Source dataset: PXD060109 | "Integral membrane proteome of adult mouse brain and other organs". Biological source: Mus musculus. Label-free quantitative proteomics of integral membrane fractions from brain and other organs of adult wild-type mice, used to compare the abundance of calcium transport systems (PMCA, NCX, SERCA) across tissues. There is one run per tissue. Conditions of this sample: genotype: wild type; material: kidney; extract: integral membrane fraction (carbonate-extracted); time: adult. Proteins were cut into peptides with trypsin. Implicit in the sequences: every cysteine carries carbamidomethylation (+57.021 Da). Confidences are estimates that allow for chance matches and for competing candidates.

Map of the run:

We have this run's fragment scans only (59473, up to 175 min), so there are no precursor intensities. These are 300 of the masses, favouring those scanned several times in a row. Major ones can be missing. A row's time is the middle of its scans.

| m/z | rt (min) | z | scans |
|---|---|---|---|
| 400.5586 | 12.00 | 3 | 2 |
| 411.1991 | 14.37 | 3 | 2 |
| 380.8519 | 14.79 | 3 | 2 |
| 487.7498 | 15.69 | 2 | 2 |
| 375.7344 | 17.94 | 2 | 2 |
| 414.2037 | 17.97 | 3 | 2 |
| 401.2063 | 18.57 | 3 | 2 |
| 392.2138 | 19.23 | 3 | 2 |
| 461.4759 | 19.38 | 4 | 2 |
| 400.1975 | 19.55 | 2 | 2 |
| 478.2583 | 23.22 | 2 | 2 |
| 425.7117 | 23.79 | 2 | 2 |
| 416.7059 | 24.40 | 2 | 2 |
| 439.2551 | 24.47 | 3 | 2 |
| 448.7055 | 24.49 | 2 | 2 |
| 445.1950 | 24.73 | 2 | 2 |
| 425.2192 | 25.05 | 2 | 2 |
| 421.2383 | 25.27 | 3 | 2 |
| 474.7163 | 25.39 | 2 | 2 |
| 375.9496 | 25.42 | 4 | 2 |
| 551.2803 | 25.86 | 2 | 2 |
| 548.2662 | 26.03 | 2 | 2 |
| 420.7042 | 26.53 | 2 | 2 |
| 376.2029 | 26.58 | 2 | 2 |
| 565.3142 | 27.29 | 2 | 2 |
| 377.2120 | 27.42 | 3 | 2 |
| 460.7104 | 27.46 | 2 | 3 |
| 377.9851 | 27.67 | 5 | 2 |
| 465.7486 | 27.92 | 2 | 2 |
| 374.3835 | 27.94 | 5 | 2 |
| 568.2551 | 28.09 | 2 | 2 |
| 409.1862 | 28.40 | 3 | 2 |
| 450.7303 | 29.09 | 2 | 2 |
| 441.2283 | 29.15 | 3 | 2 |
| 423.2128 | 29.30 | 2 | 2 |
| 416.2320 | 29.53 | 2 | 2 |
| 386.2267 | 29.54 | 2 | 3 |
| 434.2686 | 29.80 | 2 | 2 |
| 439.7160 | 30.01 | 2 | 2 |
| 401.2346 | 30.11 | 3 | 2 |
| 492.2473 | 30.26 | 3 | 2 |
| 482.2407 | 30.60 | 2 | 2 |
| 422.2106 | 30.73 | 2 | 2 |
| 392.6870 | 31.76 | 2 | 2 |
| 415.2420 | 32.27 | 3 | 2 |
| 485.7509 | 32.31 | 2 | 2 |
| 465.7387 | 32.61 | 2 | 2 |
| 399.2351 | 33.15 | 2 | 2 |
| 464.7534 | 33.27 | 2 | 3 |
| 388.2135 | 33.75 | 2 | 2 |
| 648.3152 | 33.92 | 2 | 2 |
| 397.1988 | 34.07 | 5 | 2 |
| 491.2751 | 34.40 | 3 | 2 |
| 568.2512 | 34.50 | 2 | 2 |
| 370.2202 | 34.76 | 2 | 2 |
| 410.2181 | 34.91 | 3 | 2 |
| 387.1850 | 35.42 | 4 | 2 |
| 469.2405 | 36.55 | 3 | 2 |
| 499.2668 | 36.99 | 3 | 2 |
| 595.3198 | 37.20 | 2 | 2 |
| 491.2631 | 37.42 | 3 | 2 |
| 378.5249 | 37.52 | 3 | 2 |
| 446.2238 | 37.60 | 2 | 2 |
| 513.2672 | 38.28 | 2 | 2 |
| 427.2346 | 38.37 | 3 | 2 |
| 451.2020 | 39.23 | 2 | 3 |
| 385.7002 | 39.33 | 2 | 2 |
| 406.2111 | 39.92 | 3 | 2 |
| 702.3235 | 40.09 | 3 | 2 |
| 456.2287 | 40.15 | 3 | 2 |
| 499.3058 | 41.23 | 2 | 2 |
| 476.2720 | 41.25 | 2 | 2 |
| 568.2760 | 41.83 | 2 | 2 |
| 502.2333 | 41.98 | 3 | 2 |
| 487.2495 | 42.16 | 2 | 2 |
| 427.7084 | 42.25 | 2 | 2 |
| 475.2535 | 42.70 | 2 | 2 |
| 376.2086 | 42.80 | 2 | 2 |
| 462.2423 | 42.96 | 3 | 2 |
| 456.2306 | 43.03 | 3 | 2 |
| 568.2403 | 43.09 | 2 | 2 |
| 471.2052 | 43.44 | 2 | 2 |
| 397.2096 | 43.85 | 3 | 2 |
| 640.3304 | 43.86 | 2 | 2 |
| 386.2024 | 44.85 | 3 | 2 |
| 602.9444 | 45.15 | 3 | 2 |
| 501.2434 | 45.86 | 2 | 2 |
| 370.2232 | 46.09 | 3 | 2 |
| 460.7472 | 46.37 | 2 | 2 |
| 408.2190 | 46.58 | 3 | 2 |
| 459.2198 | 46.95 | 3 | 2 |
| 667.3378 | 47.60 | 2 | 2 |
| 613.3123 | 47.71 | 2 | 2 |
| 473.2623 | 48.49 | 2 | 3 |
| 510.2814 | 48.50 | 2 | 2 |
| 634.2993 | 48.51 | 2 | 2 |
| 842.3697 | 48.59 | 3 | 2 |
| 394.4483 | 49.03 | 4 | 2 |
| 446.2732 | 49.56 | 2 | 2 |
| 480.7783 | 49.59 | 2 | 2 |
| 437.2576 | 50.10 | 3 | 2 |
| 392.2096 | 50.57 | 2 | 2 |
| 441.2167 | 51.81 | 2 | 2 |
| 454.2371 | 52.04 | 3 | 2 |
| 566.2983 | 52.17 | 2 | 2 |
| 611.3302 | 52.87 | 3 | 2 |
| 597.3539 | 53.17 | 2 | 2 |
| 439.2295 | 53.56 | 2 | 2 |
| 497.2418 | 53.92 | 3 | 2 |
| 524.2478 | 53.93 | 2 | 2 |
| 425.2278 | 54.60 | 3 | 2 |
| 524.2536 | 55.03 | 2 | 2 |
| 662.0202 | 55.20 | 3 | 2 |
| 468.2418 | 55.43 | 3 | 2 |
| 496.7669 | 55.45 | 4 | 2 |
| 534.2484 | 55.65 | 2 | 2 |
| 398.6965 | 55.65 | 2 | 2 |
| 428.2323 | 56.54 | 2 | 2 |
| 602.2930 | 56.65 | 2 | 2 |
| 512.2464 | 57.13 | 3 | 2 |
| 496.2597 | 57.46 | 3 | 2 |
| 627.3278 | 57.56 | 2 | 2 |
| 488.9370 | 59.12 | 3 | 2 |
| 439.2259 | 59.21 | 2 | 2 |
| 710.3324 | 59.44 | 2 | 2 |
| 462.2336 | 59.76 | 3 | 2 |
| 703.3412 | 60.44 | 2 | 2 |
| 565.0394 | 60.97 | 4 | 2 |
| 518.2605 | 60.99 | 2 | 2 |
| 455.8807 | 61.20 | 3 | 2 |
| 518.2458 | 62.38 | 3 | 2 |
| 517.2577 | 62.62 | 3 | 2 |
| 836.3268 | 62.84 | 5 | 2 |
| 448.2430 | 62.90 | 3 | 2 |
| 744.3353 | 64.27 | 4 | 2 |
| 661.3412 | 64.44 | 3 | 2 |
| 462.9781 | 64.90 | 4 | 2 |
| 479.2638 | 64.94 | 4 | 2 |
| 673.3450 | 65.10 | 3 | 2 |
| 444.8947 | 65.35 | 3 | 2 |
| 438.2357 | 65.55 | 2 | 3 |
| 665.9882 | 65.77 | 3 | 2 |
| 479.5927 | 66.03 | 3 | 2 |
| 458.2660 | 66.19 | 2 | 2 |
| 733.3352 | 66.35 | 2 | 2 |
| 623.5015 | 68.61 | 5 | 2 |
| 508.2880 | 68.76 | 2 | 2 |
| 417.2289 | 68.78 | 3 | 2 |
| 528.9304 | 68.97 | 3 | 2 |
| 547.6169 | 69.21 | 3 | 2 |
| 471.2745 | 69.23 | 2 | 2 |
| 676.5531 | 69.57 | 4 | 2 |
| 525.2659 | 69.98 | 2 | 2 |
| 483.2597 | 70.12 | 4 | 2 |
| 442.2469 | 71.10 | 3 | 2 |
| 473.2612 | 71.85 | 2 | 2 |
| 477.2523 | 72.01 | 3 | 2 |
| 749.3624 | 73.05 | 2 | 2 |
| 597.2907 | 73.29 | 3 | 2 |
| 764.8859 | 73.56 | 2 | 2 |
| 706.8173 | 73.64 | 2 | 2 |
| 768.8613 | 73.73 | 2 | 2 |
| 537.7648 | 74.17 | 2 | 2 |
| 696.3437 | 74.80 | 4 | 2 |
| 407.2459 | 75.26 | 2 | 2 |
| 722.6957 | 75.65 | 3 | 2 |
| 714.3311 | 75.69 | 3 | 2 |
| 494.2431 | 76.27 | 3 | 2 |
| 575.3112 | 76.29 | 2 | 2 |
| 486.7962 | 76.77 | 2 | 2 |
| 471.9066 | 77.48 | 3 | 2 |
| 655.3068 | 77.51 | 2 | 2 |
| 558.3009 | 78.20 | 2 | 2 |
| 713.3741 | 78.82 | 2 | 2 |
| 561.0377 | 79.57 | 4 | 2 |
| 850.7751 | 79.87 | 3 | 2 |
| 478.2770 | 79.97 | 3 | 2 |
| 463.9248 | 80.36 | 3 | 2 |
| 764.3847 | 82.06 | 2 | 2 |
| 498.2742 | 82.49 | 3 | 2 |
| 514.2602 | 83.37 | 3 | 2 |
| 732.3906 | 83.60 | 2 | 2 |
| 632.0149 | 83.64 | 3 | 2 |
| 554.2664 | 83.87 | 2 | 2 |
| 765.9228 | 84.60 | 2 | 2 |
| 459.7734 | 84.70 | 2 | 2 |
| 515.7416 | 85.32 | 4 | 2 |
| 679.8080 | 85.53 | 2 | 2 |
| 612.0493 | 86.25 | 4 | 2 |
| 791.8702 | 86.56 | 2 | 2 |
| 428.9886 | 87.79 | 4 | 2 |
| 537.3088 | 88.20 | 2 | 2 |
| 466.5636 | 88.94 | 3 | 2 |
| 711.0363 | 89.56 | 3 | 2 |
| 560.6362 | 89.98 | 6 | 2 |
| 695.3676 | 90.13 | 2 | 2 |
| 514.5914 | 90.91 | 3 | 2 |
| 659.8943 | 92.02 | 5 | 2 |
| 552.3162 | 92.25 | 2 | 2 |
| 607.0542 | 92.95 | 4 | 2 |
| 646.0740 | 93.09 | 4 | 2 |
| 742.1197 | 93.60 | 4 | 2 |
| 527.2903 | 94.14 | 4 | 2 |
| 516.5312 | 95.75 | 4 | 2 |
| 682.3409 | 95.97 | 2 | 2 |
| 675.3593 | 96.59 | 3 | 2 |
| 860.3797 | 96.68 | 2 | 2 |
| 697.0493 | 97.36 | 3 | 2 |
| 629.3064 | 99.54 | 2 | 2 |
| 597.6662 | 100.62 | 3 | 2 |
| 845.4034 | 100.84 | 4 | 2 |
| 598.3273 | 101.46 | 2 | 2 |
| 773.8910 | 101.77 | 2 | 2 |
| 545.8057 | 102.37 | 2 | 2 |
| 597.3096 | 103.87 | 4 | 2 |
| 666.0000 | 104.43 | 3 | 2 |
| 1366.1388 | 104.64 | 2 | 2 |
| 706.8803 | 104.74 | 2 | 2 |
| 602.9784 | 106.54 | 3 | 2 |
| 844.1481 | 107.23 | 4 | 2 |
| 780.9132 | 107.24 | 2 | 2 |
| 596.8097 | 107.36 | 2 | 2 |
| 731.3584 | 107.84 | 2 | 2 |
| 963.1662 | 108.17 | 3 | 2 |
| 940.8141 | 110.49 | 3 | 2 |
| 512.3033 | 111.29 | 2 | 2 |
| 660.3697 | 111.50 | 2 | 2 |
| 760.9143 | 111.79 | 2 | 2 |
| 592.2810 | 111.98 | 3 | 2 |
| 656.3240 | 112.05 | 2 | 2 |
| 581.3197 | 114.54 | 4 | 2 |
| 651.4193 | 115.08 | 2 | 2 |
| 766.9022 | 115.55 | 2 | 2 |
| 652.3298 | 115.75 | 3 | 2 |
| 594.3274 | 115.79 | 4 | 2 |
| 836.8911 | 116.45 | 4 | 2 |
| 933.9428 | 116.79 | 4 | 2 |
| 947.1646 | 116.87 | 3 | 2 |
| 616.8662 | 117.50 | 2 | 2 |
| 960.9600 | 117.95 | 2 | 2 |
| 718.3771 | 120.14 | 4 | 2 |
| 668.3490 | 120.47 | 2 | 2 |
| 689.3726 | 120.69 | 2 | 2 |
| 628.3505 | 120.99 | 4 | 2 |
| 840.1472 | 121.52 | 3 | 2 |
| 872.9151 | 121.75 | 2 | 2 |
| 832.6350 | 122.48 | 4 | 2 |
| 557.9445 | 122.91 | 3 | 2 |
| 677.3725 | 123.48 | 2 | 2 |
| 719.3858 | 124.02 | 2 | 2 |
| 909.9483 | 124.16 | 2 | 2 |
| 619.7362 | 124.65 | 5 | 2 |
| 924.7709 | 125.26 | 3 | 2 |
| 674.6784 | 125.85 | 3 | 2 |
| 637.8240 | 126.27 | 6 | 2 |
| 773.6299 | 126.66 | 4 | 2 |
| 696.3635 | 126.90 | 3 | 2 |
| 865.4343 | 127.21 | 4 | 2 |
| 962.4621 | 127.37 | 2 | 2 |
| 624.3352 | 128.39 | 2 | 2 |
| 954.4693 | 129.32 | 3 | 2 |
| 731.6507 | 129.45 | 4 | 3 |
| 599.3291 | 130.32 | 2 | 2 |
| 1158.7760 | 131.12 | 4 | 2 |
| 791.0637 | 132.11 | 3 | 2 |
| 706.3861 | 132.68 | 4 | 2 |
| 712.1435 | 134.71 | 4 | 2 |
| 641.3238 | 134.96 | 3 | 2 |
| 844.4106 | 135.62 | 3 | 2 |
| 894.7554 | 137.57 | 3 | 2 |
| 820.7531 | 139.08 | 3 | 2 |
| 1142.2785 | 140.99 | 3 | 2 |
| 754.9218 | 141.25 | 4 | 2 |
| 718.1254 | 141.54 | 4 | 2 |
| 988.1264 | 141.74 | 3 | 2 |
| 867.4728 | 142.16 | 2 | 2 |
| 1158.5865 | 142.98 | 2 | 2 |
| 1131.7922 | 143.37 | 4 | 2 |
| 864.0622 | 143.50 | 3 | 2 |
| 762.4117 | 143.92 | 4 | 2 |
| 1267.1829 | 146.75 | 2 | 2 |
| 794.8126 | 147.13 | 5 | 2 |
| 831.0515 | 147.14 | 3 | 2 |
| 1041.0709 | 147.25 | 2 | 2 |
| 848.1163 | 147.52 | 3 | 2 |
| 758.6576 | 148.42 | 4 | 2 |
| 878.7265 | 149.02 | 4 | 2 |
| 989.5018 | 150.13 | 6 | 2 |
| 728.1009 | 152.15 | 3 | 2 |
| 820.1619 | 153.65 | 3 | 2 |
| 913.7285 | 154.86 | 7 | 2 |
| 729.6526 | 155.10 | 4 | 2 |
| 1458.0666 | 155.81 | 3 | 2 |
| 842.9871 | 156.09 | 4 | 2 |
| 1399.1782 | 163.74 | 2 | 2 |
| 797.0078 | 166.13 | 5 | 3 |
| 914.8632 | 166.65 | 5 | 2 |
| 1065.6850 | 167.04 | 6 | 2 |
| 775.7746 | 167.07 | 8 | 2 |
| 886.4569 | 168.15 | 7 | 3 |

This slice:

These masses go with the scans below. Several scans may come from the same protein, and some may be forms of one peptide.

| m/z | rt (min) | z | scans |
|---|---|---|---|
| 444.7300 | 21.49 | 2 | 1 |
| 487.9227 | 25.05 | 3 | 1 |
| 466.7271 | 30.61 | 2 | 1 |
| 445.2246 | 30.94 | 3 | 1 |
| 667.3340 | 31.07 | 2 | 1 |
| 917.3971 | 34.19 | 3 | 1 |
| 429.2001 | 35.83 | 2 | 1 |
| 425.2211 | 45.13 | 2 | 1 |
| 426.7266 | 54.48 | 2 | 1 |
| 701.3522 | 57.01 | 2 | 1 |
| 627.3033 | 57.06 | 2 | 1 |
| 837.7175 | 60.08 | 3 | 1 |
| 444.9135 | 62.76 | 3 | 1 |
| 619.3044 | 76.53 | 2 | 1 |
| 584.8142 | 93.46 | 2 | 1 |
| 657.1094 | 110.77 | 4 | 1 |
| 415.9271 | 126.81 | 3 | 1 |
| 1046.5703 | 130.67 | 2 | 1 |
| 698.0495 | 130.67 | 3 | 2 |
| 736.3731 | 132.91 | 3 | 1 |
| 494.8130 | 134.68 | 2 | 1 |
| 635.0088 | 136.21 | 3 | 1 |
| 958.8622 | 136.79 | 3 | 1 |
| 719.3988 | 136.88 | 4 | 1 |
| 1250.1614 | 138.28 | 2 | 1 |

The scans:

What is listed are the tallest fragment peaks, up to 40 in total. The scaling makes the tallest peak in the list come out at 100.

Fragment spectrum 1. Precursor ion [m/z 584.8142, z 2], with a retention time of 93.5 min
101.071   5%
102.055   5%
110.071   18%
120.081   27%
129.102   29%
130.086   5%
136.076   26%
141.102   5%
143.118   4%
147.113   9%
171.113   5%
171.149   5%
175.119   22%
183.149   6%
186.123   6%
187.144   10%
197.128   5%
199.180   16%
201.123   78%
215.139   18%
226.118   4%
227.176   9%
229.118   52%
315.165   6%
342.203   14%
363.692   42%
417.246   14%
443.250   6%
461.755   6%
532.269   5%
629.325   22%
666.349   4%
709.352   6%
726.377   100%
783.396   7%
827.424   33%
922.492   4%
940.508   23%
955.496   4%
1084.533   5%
Explained peaks: 175.119 is y1 +R, 417.246 is y3 +LE, 532.269 is y4 +D, 629.325 is y5 +P, 315.165 is y5^2+, 726.377 is y6 +P, 363.692 is y6^2+, 827.424 is y7 +T, 940.508 is y8 +L, 229.118 is b2 +DI, 342.203 is b3 +L, 443.250 is b4 +T, 709.352 is y6-NH3, 922.492 is y8-H2O, 461.755 is y8-H2O^2+, 201.123 is a2, 187.144 is int(LT-CO), 197.128 is int(LT-H2O), 199.180 is int(IL-CO), 215.139 is int(LT), 227.176 is int(IL), 102.055 is E immonium
Possible identities: {"DILTPPDLER": "99%"}
From: Pyridine nucleotide-disulfide oxidoreductase domain-containing protein 2 (Pyroxd2, Q3U4I7)

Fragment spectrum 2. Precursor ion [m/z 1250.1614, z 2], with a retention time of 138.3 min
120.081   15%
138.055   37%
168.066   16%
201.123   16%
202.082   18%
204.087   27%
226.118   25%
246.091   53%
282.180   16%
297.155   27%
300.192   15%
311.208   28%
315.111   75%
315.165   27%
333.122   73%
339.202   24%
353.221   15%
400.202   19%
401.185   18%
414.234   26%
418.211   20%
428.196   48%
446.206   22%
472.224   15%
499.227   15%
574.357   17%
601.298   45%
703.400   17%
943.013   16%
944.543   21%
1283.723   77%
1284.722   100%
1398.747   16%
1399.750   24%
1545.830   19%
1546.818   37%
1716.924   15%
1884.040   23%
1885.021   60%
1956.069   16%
Explained peaks: 574.357 is y5, 703.400 is y6 +E, 944.543 is y8 +LQ, 1283.723 is y11 +PLE, 1398.747 is y12 +D, 1545.830 is y13 +F, 246.091 is b2 +MN, 333.122 is b3 +S, 446.206 is b4 +I, 315.111 is b3-H2O, 428.196 is b4-H2O, 418.211 is a4, 226.118 is int(PAG), 282.180 is int(SIV-H2O), 297.155 is int(APAG), 300.192 is int(SIV), 315.165 is int(NSI), 339.202 is int(VAPA), 414.234 is int(NSIV), 601.298 is int(PAGIFD), 120.081 is F immonium, 1284.722 is y11 13C, 1399.750 is y12 13C
Possible identities: {"MNSIVAPAGIFDPLELQELNSLK": "90%"}
From: Solute carrier family 22 member 4 (Slc22a4, Q9Z306)

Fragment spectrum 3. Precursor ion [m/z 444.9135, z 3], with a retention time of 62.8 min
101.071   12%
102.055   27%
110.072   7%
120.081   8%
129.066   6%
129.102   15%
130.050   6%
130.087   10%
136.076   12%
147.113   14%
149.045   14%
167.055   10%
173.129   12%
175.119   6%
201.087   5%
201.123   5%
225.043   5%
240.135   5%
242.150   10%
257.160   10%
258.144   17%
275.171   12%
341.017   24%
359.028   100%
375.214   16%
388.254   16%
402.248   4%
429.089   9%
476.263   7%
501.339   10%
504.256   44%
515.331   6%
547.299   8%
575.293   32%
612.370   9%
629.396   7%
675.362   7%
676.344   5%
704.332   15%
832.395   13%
Explained peaks: 147.113 is y1 +K, 275.171 is y2 +Q, 388.254 is y3 +I, 501.339 is y4 +I, 629.396 is y5 +Q, 375.214 is b3 +RFA, 504.256 is b4 +E, 575.293 is b5 +A, 704.332 is b6 +E, 832.395 is b7 +Q, 129.102 is y1-H2O, 130.087 is y1-NH3, 257.160 is y2-H2O, 258.144 is y2-NH3, 612.370 is y5-NH3, 476.263 is a4, 547.299 is a5, 676.344 is a6, 101.071 is Q immonium, 102.055 is E immonium, 120.081 is F immonium
Possible identities: {"RFAEAEQIIQK": "99%"}
From: Solute carrier family 22 member 4 (Slc22a4, Q9Z306)

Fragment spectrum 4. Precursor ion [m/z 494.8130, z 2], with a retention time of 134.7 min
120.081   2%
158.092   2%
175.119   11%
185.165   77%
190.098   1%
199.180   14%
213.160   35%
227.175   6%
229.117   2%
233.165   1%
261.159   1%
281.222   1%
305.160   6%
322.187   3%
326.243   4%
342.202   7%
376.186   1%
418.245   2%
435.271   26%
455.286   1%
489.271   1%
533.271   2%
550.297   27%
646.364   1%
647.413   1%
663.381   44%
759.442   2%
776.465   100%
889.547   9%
Explained peaks: 175.119 is y1 +R, 322.187 is y2 +F, 435.271 is y3 +L, 550.297 is y4 +D, 663.381 is y5 +L, 776.465 is y6 +I, 889.547 is y7 +I, 213.160 is b2 +VI, 326.243 is b3 +I, 158.092 is y1-NH3, 305.160 is y2-NH3, 418.245 is y3-NH3, 533.271 is y4-NH3, 759.442 is y6-NH3, 185.165 is a2, 199.180 is int(II-CO), 227.175 is int(II), 229.117 is int(LD), 233.165 is int(LF-CO), 261.159 is int(LF), 342.202 is int(ILD), 376.186 is int(DLF), 455.286 is int(IILD), 489.271 is int(LDLF), 120.081 is F immonium
Possible identities: {"VIILDLFR": "99%"}
From: Solute carrier family 22 member 4 (Slc22a4, Q9Z306)

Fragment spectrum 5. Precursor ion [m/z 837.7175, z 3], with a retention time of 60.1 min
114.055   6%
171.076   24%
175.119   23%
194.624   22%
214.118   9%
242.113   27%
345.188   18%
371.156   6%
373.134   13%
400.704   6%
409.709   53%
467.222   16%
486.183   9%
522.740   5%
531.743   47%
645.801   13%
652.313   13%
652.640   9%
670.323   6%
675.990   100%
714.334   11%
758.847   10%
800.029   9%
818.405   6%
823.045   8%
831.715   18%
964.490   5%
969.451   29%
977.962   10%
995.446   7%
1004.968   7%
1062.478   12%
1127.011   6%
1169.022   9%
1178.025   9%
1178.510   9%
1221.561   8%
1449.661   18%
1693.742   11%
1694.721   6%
Explained peaks: 175.119 is y1 +R, 194.624 is y3^2+ +GR, 345.188 is y6^2+ +TAE, 818.405 is y7 +E, 409.709 is y7^2+, 467.222 is y8^2+ +D, 1062.478 is y9 +E, 531.743 is y9^2+, 645.801 is y11^2+ +LD, 758.847 is y13^2+ +PE, 977.962 is y17^2+, 800.029 is y22^3+, 114.055 is b1 +[+42.0106]-A, 171.076 is b2 +G, 242.113 is b3 +A, 371.156 is b4 +E, 486.183 is b5 +D, 995.446 is b10, 1449.661 is b14, 1693.742 is b16 +ED, 1169.022 is b22^2+, 400.704 is y7-H2O^2+, 522.740 is y9-H2O^2+, 969.451 is y17-NH3^2+, 1004.968 is y18-NH3^2+, 1127.011 is y20-NH3^2+, 214.118 is a3, 831.715 is precursor-H2O^3+, 373.134 is int(GAED)
Possible identities: {"[+42.0106]-AGAEDAPGRQPELDEDETAEGRR": "99%"}
From: Plasmanylethanolamine desaturase 1 (Peds1, Q99LQ7)

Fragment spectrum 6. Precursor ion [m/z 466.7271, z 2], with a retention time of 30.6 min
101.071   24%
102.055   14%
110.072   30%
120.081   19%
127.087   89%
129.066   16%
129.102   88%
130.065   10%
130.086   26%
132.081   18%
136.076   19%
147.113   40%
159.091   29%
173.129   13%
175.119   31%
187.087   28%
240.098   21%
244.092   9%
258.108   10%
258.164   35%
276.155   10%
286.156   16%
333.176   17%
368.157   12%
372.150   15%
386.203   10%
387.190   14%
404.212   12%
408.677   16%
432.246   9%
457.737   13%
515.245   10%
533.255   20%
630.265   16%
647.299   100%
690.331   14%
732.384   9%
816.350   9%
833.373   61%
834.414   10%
Explained peaks: 147.113 is y1 +K, 276.155 is y2 +E, 404.212 is y3 +Q, 533.255 is y4 +E, 647.299 is y5 +N, 833.373 is y6 +W, 286.156 is b2 +VW, 129.102 is y1-H2O, 130.086 is y1-NH3, 386.203 is y3-H2O, 387.190 is y3-NH3, 515.245 is y4-H2O, 630.265 is y5-NH3, 816.350 is y6-NH3, 408.677 is y6-NH3^2+, 258.164 is a2, 240.098 is int(EQ-H2O), 244.092 is int(NE), 258.108 is int(EQ), 372.150 is int(NEQ), 101.071 is Q immonium, 102.055 is E immonium, 159.091 is W immonium
Possible identities: {"VWNEQEK": "99%"}
From: Pyridine nucleotide-disulfide oxidoreductase domain-containing protein 2 (Pyroxd2, Q3U4I7)

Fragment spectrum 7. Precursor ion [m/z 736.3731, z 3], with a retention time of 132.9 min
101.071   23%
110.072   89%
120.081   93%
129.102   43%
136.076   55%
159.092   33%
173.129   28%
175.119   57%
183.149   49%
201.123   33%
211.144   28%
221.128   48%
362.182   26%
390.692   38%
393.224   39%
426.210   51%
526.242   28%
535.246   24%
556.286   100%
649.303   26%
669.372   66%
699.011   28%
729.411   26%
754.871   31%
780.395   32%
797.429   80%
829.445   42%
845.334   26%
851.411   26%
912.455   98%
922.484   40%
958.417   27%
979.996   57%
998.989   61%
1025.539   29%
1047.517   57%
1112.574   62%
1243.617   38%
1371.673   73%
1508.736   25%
Explained peaks: 175.119 is y1 +R, 393.224 is y3 +FA, 556.286 is y4 +Y, 669.372 is y5 +L, 797.429 is y6 +Q, 912.455 is y7 +D, 1025.539 is y8 +L, 1112.574 is y9 +S, 1243.617 is y10 +M, 1371.673 is y12 +GA, 1508.736 is y13 +H, 754.871 is y13^2+, 998.989 is y18^2+, 1047.517 is y19^2+ +P, 211.144 is b2 +LP, 780.395 is y6-NH3, 183.149 is a2, 173.129 is int(SL-CO), 201.123 is int(SL), 101.071 is Q immonium, 110.072 is H immonium, 120.081 is F immonium, 136.076 is Y immonium
Possible identities: {"LPGGNIFHGAMSLDQLYFAR": "99%"}
From: Pyridine nucleotide-disulfide oxidoreductase domain-containing protein 2 (Pyroxd2, Q3U4I7)

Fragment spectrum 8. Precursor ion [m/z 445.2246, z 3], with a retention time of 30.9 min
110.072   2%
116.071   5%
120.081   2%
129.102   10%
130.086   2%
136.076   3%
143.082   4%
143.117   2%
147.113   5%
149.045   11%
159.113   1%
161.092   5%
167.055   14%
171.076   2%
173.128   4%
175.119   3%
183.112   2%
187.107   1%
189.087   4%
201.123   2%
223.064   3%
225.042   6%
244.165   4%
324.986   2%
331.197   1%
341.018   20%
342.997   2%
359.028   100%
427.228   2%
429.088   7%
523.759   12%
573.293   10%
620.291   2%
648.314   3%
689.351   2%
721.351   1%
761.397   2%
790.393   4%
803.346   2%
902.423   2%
Explained peaks: 147.113 is y1 +K, 244.165 is y2 +P, 331.197 is y3 +S, 523.759 is y9^2+, 573.293 is y10^2+ +V, 189.087 is b2 +ST, 129.102 is y1-H2O, 130.086 is y1-NH3, 171.076 is b2-H2O, 161.092 is a2
Possible identities: {"STVSVDREESPK": "90%"}
From: Solute carrier family 22 member 4 (Slc22a4, Q9Z306)

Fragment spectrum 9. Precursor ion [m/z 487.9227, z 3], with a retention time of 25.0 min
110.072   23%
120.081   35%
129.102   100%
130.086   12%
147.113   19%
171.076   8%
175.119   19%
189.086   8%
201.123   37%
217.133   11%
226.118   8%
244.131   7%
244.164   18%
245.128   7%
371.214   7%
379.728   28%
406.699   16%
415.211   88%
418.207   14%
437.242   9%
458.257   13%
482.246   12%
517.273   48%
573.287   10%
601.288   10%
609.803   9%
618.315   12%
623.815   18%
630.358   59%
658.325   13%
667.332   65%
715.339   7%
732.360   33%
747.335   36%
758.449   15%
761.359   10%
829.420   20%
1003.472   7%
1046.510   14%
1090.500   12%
Relative to scan 8, the neutral mass is about 128.09 Da heavier. Recurring here: that scan's y1, y2 and y10^2+.
Explained peaks: 147.113 is y1 +K, 244.164 is y2 +P, 1046.510 is y9, 573.287 is y10^2+ +V, 623.815 is y11^2+ +T, 667.332 is y12^2+ +S, 437.242 is b8^2+, 609.803 is b11^2+ +EES, 658.325 is b12^2+ +P, 129.102 is y1-H2O, 130.086 is y1-NH3, 601.288 is b11-NH3^2+, 482.246 is precursor-NH3^3+
Possible identities: {"KSTVSVDREESPK": "99%"}
From: Solute carrier family 22 member 4 (Slc22a4, Q9Z306)

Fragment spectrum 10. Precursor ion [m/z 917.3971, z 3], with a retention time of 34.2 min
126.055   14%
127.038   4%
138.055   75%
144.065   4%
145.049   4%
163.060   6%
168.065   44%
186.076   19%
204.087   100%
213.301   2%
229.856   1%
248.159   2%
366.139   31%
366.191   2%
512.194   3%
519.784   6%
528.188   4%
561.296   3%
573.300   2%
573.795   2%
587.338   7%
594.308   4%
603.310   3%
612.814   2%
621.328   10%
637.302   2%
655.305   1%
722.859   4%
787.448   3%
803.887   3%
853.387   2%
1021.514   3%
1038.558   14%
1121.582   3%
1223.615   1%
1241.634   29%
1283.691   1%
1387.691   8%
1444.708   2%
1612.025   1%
Explained peaks: 248.159 is y2 +TK, 587.338 is y5 +PLE, 787.448 is y7 +SI, 138.055 is HexNAc fragment oxonium, 144.065 is HexNAc fragment oxonium, 168.065 is HexNAc-2H2O oxonium, 186.076 is HexNAc-H2O oxonium, 204.087 is HexNAc oxonium, 366.139 is HexHexNAc oxonium, 512.194 is HexHexNAcFuc oxonium, 519.784 is Y0^2+, 528.188 is Hex2HexNAc oxonium, 621.328 is Y1^2+, 722.859 is Y2^2+, 803.887 is Y3^2+, 1038.558 is Y0, 1241.634 is Y1, 1387.691 is Y1+Fuc, 1444.708 is Y2
Possible identities: {"NHSIPLETK, glycosylated (about 1712 Da of glycan, composition uncertain)": "90%"}
From: Solute carrier family 22 member 4 (Slc22a4, Q9Z306) (or a close relative)

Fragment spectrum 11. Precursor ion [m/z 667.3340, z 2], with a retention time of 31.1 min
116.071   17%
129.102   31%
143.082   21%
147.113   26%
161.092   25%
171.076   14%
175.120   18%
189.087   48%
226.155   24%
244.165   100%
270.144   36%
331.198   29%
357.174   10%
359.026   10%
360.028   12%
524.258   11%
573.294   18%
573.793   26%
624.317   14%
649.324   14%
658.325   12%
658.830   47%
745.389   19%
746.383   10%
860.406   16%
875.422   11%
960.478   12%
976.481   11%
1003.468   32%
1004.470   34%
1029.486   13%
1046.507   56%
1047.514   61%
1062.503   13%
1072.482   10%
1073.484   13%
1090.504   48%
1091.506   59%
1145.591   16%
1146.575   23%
The same neutral mass as scan 8, in a different charge state and at about the same time. The peaks in common include scan 8's b2, y1, y2, y3 and y10^2+.
Explained peaks: 147.113 is y1 +K, 244.165 is y2 +P, 331.198 is y3 +S, 860.406 is y7, 1046.507 is y9 +SV, 1145.591 is y10 +V, 573.294 is y10^2+, 189.087 is b2 +ST, 745.389 is b7, 1003.468 is b9 +EE, 1090.504 is b10 +S, 129.102 is y1-H2O, 226.155 is y2-H2O, 1029.486 is y9-NH3, 171.076 is b2-H2O, 270.144 is b3-H2O, 357.174 is b4-H2O, 1072.482 is b10-H2O, 1073.484 is b10-NH3, 161.092 is a2, 1062.503 is a10, 658.325 is precursor-H2O^2+, 1004.470 is b9 13C, 1047.514 is y9 13C, 1091.506 is b10 13C
Possible identities: {"STVSVDREESPK": "99%"}
From: Solute carrier family 22 member 4 (Slc22a4, Q9Z306)

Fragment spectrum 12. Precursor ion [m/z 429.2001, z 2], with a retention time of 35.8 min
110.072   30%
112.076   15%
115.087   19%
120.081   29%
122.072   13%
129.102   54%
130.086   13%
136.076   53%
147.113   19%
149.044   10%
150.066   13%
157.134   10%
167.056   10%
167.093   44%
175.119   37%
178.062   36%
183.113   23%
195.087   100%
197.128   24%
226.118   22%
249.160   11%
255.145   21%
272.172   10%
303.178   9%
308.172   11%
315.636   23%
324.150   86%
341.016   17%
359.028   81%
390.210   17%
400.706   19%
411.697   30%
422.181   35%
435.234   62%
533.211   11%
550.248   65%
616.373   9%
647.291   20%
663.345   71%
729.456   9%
Explained peaks: 175.119 is y1 +R, 422.181 is y3 +SC, 647.291 is y5 +PQ, 324.150 is y5^2+, 533.211 is y4-NH3, 315.636 is y5-NH3^2+, 183.113 is a2
Possible identities: {"[-17.0265]-QVPQSCR": "95%"}
From: Solute carrier family 22 member 4 (Slc22a4, Q9Z306)

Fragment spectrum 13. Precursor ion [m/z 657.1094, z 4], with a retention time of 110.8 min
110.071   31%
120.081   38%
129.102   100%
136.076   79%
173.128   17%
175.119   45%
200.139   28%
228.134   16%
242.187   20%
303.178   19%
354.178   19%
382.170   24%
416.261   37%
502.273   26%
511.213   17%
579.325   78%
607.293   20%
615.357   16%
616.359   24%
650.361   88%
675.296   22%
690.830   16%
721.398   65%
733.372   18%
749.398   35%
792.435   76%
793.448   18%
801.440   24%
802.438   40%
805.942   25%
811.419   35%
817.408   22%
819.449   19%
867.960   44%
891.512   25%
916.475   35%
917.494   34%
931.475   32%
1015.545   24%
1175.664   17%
Explained peaks: 175.119 is y1 +R, 303.178 is y2 +Q, 416.261 is y3 +L, 579.325 is y4 +Y, 650.361 is y5 +A, 721.398 is y6 +A, 792.435 is y7 +A, 891.512 is y8 +V, 749.398 is y15^2+, 805.942 is y16^2+ +I, 242.187 is b2 +LK, 817.408 is b7, 916.475 is b8 +V, 1015.545 is b9 +V, 811.419 is b16^2+, 867.960 is b17^2+ +L, 917.494 is b18^2+ +V, 675.296 is int(PEYDAV), 110.071 is H immonium, 136.076 is Y immonium
Possible identities: {"LKPEYDAVVIGAGHNGLVAAAYLQR": "98%"}
From: Pyridine nucleotide-disulfide oxidoreductase domain-containing protein 2 (Pyroxd2, Q3U4I7)

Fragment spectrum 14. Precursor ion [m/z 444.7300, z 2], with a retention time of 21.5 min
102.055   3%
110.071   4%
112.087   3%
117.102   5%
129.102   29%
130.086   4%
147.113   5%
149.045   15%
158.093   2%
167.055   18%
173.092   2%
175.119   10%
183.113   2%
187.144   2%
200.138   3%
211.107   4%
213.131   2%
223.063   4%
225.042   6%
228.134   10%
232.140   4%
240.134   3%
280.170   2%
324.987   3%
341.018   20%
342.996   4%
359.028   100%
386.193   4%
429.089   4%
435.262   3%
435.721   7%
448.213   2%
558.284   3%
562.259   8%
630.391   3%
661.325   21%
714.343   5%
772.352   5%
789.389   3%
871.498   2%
Explained peaks: 175.119 is y1 +R, 232.140 is y2 +G, 448.213 is y4 +SE, 562.259 is y5 +N, 661.325 is y6 +V, 789.389 is y7 +Q, 228.134 is b2 +VQ, 714.343 is b7, 158.093 is y1-NH3, 772.352 is y7-NH3, 386.193 is y7-H2O^2+, 211.107 is b2-NH3, 200.138 is a2, 435.721 is precursor-H2O^2+, 102.055 is E immonium, 112.087 is R-NH3 immonium
Possible identities: {"VQVNSEGR": "99%"}
From: Pyridine nucleotide-disulfide oxidoreductase domain-containing protein 2 (Pyroxd2, Q3U4I7)

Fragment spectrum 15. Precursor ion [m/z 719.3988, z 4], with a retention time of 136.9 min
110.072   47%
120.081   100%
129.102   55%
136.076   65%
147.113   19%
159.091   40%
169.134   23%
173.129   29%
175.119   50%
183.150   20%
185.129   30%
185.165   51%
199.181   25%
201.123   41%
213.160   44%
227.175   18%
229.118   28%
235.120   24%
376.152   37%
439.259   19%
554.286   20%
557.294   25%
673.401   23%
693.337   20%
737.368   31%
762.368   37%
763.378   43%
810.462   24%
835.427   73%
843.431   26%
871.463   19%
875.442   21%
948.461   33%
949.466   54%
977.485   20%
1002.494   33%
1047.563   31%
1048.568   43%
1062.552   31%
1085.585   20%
Explained peaks: 175.119 is y1 +R, 673.401 is y6, 810.462 is y7 +H, 1085.585 is y9 +FQ, 737.368 is y13^2+, 835.427 is y15^2+ +PV, 557.294 is y15^3+, 213.160 is b2 +LV, 185.165 is a2, 439.259 is int(IDPL), 110.072 is H immonium, 120.081 is F immonium
Possible identities: {"LVLAIDPLLDAAPVDTTAFQHGSLLQR": "90%"}
From: Pyridine nucleotide-disulfide oxidoreductase domain-containing protein 2 (Pyroxd2, Q3U4I7)

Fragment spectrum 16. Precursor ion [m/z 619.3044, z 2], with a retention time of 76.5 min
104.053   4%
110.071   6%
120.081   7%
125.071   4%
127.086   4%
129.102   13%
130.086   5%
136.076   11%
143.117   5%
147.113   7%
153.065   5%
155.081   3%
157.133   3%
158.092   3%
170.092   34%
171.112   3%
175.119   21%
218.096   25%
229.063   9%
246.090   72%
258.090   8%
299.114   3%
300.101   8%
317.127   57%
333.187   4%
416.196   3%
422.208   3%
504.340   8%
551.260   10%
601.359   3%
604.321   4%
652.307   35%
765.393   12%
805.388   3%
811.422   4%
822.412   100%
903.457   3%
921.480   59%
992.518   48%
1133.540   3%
Explained peaks: 175.119 is y1 +R, 333.187 is y3 +AS, 551.260 is y5 +SM, 652.307 is y6 +T, 765.393 is y7 +I, 822.412 is y8 +G, 921.480 is y9 +V, 992.518 is y10 +A, 246.090 is b2 +NM, 317.127 is b3 +A, 416.196 is b4 +V, 158.092 is y1-NH3, 805.388 is y8-NH3, 229.063 is b2-NH3, 299.114 is b3-H2O, 300.101 is b3-NH3, 218.096 is a2, 143.117 is int(AV-CO), 171.112 is int(AV), 104.053 is M immonium
Possible identities: {"NMAVGITSMASR": "99%"}
From: Solute carrier family 22 member 4 (Slc22a4, Q9Z306)

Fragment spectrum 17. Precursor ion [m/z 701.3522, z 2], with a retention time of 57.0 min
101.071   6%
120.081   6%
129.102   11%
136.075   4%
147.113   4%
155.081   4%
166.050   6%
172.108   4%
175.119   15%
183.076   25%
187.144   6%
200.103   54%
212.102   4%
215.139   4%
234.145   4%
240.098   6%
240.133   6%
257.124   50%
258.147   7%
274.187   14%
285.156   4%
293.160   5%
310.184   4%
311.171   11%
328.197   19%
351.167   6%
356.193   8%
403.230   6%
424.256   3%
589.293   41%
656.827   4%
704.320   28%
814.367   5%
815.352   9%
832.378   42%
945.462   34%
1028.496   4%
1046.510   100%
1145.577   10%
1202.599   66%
Explained peaks: 175.119 is y1 +R, 274.187 is y2 +V, 403.230 is y3 +E, 589.293 is y5 +GE, 704.320 is y6 +D, 832.378 is y7 +Q, 945.462 is y8 +L, 1046.510 is y9 +T, 1145.577 is y10 +V, 1202.599 is y11 +G, 200.103 is b2 +AQ, 257.124 is b3 +G, 356.193 is b4 +V, 814.367 is y7-H2O, 815.352 is y7-NH3, 1028.496 is y9-H2O, 656.827 is y12-H2O^2+, 183.076 is b2-NH3, 240.098 is b3-NH3, 172.108 is a2, 328.197 is a4, 187.144 is int(TL-CO), 215.139 is int(TL), 240.133 is int(GVT-H2O), 258.147 is int(GVT), 285.156 is int(QGV), 101.071 is Q immonium
Possible identities: {"AQGVTLQDGEEVR": "99%"}
From: Pyridine nucleotide-disulfide oxidoreductase domain-containing protein 2 (Pyroxd2, Q3U4I7)

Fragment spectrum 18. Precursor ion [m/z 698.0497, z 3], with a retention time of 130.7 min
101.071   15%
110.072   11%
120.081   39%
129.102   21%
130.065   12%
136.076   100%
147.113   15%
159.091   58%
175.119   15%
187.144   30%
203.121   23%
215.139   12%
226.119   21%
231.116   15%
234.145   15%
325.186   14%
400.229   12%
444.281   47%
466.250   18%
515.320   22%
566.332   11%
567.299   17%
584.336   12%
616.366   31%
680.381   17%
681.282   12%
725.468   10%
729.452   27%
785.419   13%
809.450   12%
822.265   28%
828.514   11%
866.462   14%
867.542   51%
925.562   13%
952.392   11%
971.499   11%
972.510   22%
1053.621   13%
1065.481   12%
Explained peaks: 147.113 is y1 +K, 234.145 is y2 +S, 444.281 is y4 +PI, 515.320 is y5 +A, 616.366 is y6 +T, 729.452 is y7 +L, 828.514 is y8 +V, 215.139 is b2 +TL, 584.336 is b6, 809.450 is b8 +PQ, 972.510 is b9 +Y, 129.102 is y1-H2O, 866.462 is y15-H2O^2+, 325.186 is b4-H2O, 566.332 is b6-H2O, 187.144 is a2, 226.119 is int(PQ), 681.282 is int(PQYYE), 101.071 is Q immonium, 136.076 is Y immonium
Possible identities: {"TLGAQLPQYYEVLTAPISK": "99%"}
From: Pyridine nucleotide-disulfide oxidoreductase domain-containing protein 2 (Pyroxd2, Q3U4I7)

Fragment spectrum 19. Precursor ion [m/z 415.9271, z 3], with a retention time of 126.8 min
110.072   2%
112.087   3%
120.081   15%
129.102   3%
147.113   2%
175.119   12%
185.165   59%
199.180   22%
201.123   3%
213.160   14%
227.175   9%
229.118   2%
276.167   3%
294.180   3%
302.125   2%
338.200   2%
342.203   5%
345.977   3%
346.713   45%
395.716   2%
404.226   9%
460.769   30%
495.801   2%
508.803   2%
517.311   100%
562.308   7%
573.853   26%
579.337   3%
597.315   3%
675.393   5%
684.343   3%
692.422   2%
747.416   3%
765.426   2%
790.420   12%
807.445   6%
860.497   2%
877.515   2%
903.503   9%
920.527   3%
Against scan 4, this peptide measures about 257.15 Da heavier. The peaks in common include scan 4's b2 and y1. Shifted by that mass: that scan's y2 to 579.337 (y4 here), y3 to 692.422 (y5 here), y4 to 807.445 (y6 here), y5 to 920.527 (y7 here).
Explained peaks: 175.119 is y1 +R, 276.167 is y2 +T, 579.337 is y4 +FR, 692.422 is y5 +L, 346.713 is y5^2+, 807.445 is y6 +D, 404.226 is y6^2+, 920.527 is y7 +L, 460.769 is y7^2+, 517.311 is y8^2+ +I, 573.853 is y9^2+ +I, 213.160 is b2 +VI, 562.308 is y4-NH3, 675.393 is y5-NH3, 338.200 is y5-NH3^2+, 790.420 is y6-NH3, 395.716 is y6-NH3^2+, 903.503 is y7-NH3, 508.803 is y8-NH3^2+, 185.165 is a2, 199.180 is int(II-CO), 201.123 is int(LD-CO), 227.175 is int(II), 229.118 is int(LD), 342.203 is int(ILD), 112.087 is R-NH3 immonium, 120.081 is F immonium
Possible identities: {"VIILDLFRTR": "99%"}
From: Solute carrier family 22 member 4 (Slc22a4, Q9Z306)

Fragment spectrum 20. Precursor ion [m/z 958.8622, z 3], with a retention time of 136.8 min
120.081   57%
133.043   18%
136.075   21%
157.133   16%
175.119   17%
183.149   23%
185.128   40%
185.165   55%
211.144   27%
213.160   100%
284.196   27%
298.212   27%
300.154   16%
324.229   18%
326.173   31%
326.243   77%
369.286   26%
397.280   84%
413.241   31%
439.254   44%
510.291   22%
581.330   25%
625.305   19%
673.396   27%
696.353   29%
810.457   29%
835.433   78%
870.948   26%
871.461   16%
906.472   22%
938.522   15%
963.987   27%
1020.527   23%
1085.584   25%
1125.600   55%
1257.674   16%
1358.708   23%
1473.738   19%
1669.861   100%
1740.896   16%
Same neutral mass as scan 15, in a different charge state and at about the same time. The peaks in common include that scan's b2, y1, y6, y7, y9 and y15^2+.
Explained peaks: 175.119 is y1 +R, 673.396 is y6, 810.457 is y7 +H, 938.522 is y8 +Q, 1085.584 is y9 +F, 1257.674 is y11 +TA, 1358.708 is y12 +T, 1473.738 is y13 +D, 1669.861 is y15 +PV, 835.433 is y15^2+, 1740.896 is y16 +A, 870.948 is y16^2+, 906.472 is y17^2+ +A, 963.987 is y18^2+ +D, 1020.527 is y19^2+ +L, 1125.600 is y21^2+ +PL, 213.160 is b2 +LV, 326.243 is b3 +L, 397.280 is b4 +A, 185.165 is a2, 369.286 is a4, 157.133 is int(LA-CO), 183.149 is int(PL-CO), 185.128 is int(LA), 211.144 is int(PL), 284.196 is int(VLA), 298.212 is int(LAI), 300.154 is int(AID), 324.229 is int(PLL), 326.173 is int(IDP), 413.241 is int(LAID), 439.254 is int(IDPL), 510.291 is int(PLLDA), 581.330 is int(PLLDAA), 120.081 is F immonium
Possible identities: {"LVLAIDPLLDAAPVDTTAFQHGSLLQR": "99%"}
From: Pyridine nucleotide-disulfide oxidoreductase domain-containing protein 2 (Pyroxd2, Q3U4I7)

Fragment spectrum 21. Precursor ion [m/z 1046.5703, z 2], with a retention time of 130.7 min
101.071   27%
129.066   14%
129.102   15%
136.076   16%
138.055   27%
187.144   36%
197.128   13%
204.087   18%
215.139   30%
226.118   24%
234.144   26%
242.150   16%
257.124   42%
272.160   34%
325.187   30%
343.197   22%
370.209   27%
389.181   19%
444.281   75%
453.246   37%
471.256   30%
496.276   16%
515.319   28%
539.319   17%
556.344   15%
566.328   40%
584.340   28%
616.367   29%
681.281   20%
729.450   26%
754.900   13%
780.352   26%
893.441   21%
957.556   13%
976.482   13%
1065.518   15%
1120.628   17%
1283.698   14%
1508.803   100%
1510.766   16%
The same neutral mass as scan 18, in a different charge state and at about the same time. The peaks in common include scan 18's b2, b6, y2, y4, y5, y6 and y7.
Explained peaks: 234.144 is y2 +SK, 444.281 is y4 +PI, 515.319 is y5 +A, 616.367 is y6 +T, 729.450 is y7 +L, 957.556 is y9 +EV, 1120.628 is y10 +Y, 1283.698 is y11 +Y, 1508.803 is y13 +PQ, 754.900 is y13^2+, 215.139 is b2 +TL, 272.160 is b3 +G, 343.197 is b4 +A, 471.256 is b5 +Q, 584.340 is b6 +L, 129.102 is y1-H2O, 197.128 is b2-H2O, 325.187 is b4-H2O, 453.246 is b5-H2O, 566.328 is b6-H2O, 187.144 is a2, 556.344 is a6, 129.066 is int(GA), 226.118 is int(PQ), 242.150 is int(QL), 257.124 is int(GAQ), 370.209 is int(LGAQ), 389.181 is int(PQY), 780.352 is int(PQYYEV), 101.071 is Q immonium, 136.076 is Y immonium
Possible identities: {"TLGAQLPQYYEVLTAPISK": "99%"}
From: Pyridine nucleotide-disulfide oxidoreductase domain-containing protein 2 (Pyroxd2, Q3U4I7)

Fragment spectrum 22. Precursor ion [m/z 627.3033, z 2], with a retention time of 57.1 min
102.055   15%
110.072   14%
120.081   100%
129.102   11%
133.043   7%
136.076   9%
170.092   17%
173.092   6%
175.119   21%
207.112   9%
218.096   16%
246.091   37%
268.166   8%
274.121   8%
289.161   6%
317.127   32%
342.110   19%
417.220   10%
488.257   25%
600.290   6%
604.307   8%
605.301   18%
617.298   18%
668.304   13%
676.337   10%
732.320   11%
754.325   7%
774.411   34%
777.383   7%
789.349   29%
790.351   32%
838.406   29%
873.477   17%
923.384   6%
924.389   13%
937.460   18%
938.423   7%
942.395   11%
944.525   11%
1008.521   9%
Relative to scan 16, this peptide measures about 16.00 Da heavier. Recurring here: scan 16's b2, b3 and y1. Moved by the same mass: scan 16's y6 to 668.304, y8 to 838.406, y10 to 1008.521.
Explained peaks: 175.119 is y1 +R, 668.304 is y6, 838.406 is y8 +GI, 1008.521 is y10 +AV, 246.091 is b2 +NM, 317.127 is b3 +A, 604.307 is y6-CH4SO, 774.411 is y8-CH4SO, 873.477 is y9-CH4SO, 218.096 is a2
Possible identities: {"NMAVGITSM[+15.9949]ASR": "90%"}
From: Solute carrier family 22 member 4 (Slc22a4, Q9Z306)

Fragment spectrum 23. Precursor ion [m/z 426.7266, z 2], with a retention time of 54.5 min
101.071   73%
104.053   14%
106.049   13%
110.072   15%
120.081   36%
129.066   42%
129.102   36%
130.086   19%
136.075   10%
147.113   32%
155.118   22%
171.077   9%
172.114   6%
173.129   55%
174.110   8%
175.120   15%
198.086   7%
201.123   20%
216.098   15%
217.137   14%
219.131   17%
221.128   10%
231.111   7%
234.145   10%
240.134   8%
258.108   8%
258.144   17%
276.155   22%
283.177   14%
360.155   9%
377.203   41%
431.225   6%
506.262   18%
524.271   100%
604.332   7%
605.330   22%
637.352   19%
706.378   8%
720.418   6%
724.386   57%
Explained peaks: 147.113 is y1 +K, 276.155 is y2 +E, 377.203 is y3 +T, 524.271 is y4 +F, 637.352 is y5 +I, 724.386 is y6 +S, 129.066 is b2 +GA, 216.098 is b3 +S, 129.102 is y1-H2O, 130.086 is y1-NH3, 258.144 is y2-H2O, 506.262 is y4-H2O, 706.378 is y6-H2O, 198.086 is b3-H2O, 101.071 is a2, 173.129 is int(SI-CO), 201.123 is int(SI), 120.081 is F immonium
Possible identities: {"GASIFTEK": "99%"}
From: Pyridine nucleotide-disulfide oxidoreductase domain-containing protein 2 (Pyroxd2, Q3U4I7)

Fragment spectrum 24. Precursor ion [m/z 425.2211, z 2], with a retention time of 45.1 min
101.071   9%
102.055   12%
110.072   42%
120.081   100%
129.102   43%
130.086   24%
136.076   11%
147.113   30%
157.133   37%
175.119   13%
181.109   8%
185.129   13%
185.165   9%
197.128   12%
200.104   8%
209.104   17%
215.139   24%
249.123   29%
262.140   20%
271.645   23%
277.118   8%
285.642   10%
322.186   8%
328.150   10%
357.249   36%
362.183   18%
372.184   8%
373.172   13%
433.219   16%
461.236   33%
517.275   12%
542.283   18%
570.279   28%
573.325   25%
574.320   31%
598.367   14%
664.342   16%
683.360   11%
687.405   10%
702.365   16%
Explained peaks: 147.113 is y1 +K, 357.249 is y3 +PL, 573.325 is y5 +SE, 702.365 is y6 +E, 277.118 is b2 +FE, 129.102 is y1-H2O, 130.086 is y1-NH3, 249.123 is a2, 102.055 is E immonium, 120.081 is F immonium
Possible identities: {"FESEPLK": "95%"}
From: Pyridine nucleotide-disulfide oxidoreductase domain-containing protein 2 (Pyroxd2, Q3U4I7)

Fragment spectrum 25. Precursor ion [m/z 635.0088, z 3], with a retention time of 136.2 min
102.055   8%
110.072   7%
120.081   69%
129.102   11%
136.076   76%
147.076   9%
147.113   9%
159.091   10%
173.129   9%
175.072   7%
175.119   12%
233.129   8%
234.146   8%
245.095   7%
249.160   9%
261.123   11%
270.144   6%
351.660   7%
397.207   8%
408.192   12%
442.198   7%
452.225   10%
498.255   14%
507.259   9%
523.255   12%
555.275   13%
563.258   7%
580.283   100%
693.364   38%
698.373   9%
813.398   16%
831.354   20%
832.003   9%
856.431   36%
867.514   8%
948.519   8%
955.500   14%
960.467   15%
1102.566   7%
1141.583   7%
Explained peaks: 175.119 is y1 +R, 452.225 is y3 +YN, 580.283 is y5 +GA, 693.364 is y6 +L, 856.431 is y7 +Y, 955.500 is y8 +V, 1102.566 is y9 +F, 948.519 is b9, 563.258 is y5-NH3, 129.102 is a2, 233.129 is int(PY-CO), 261.123 is int(PY), 408.192 is int(PYF), 507.259 is int(PYFV), 120.081 is F immonium, 136.076 is Y immonium
Possible identities: {"VGSIIAPYFVYLGAYNR": "99%"}
From: Solute carrier family 22 member 4 (Slc22a4, Q9Z306)
Another precursor seems to contribute: TPDQIM[+15.9949]ELFDSITYSK [z=3] - 147.113 is y1, 234.146 is y2, 397.207 is y3, 498.255 is y4, 555.275 is b5, 698.373 is y6, 813.398 is y7, 831.354 is b7, 960.467 is y8

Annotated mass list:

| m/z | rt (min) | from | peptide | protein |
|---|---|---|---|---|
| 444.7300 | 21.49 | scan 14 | VQVNSEGR | Pyroxd2 |
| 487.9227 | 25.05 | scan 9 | KSTVSVDREESPK | Slc22a4 |
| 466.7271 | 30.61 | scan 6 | VWNEQEK | Pyroxd2 |
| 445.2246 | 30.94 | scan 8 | STVSVDREESPK | Slc22a4 |
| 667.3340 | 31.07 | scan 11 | STVSVDREESPK | Slc22a4 |
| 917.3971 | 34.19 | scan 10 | NHSIPLETK with an N-glycan of about 1712 Da, composition not settled | Slc22a4 (or a close relative) |
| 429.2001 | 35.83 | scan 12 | [-17.0265]-QVPQSCR | Slc22a4 |
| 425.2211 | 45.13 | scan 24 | FESEPLK | Pyroxd2 |
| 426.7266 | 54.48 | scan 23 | GASIFTEK | Pyroxd2 |
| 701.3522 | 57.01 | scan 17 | AQGVTLQDGEEVR | Pyroxd2 |
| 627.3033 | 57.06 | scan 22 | NMAVGITSM[+15.9949]ASR | Slc22a4 |
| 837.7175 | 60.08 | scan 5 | [+42.0106]-AGAEDAPGRQPELDEDETAEGRR | Peds1 |
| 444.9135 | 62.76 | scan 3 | RFAEAEQIIQK | Slc22a4 |
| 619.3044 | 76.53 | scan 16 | NMAVGITSMASR | Slc22a4 |
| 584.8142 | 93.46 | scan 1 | DILTPPDLER | Pyroxd2 |
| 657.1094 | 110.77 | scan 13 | LKPEYDAVVIGAGHNGLVAAAYLQR | Pyroxd2 |
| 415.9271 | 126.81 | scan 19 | VIILDLFRTR | Slc22a4 |
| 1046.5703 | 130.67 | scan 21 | TLGAQLPQYYEVLTAPISK | Pyroxd2 |
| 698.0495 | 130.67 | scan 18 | TLGAQLPQYYEVLTAPISK | Pyroxd2 |
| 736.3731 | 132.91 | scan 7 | LPGGNIFHGAMSLDQLYFAR | Pyroxd2 |
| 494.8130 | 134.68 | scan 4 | VIILDLFR | Slc22a4 |
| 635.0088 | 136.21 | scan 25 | VGSIIAPYFVYLGAYNR | Slc22a4 |
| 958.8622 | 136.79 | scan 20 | LVLAIDPLLDAAPVDTTAFQHGSLLQR | Pyroxd2 |
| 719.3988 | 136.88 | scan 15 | LVLAIDPLLDAAPVDTTAFQHGSLLQR | Pyroxd2 |
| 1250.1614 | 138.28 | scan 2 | MNSIVAPAGIFDPLELQELNSLK | Slc22a4 |

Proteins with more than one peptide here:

- Scans 1, 6, 7, 13, 14, 15, 17, 18, 20, 21, 23 and 24: 10 peptides of Pyridine nucleotide-disulfide oxidoreductase domain-containing protein 2 (Pyroxd2, Q3U4I7). These scans cover residues 31-55, 169-195, 211-229, 235-241, 302-309, 314-334, 470-476, 502-511 and 515-534 of its 581 residues.
- Scans 2, 3, 4, 8, 9, 10, 11, 12, 16, 19, 22 and 25: 10 peptides of Solute carrier family 22 member 4 (Slc22a4, Q9Z306). These scans cover residues 64-72, 76-82, 289-299, 303-325, 329-338, 460-488 and 535-547 of its 553 residues. 1 of the peptides could also come from a close relative.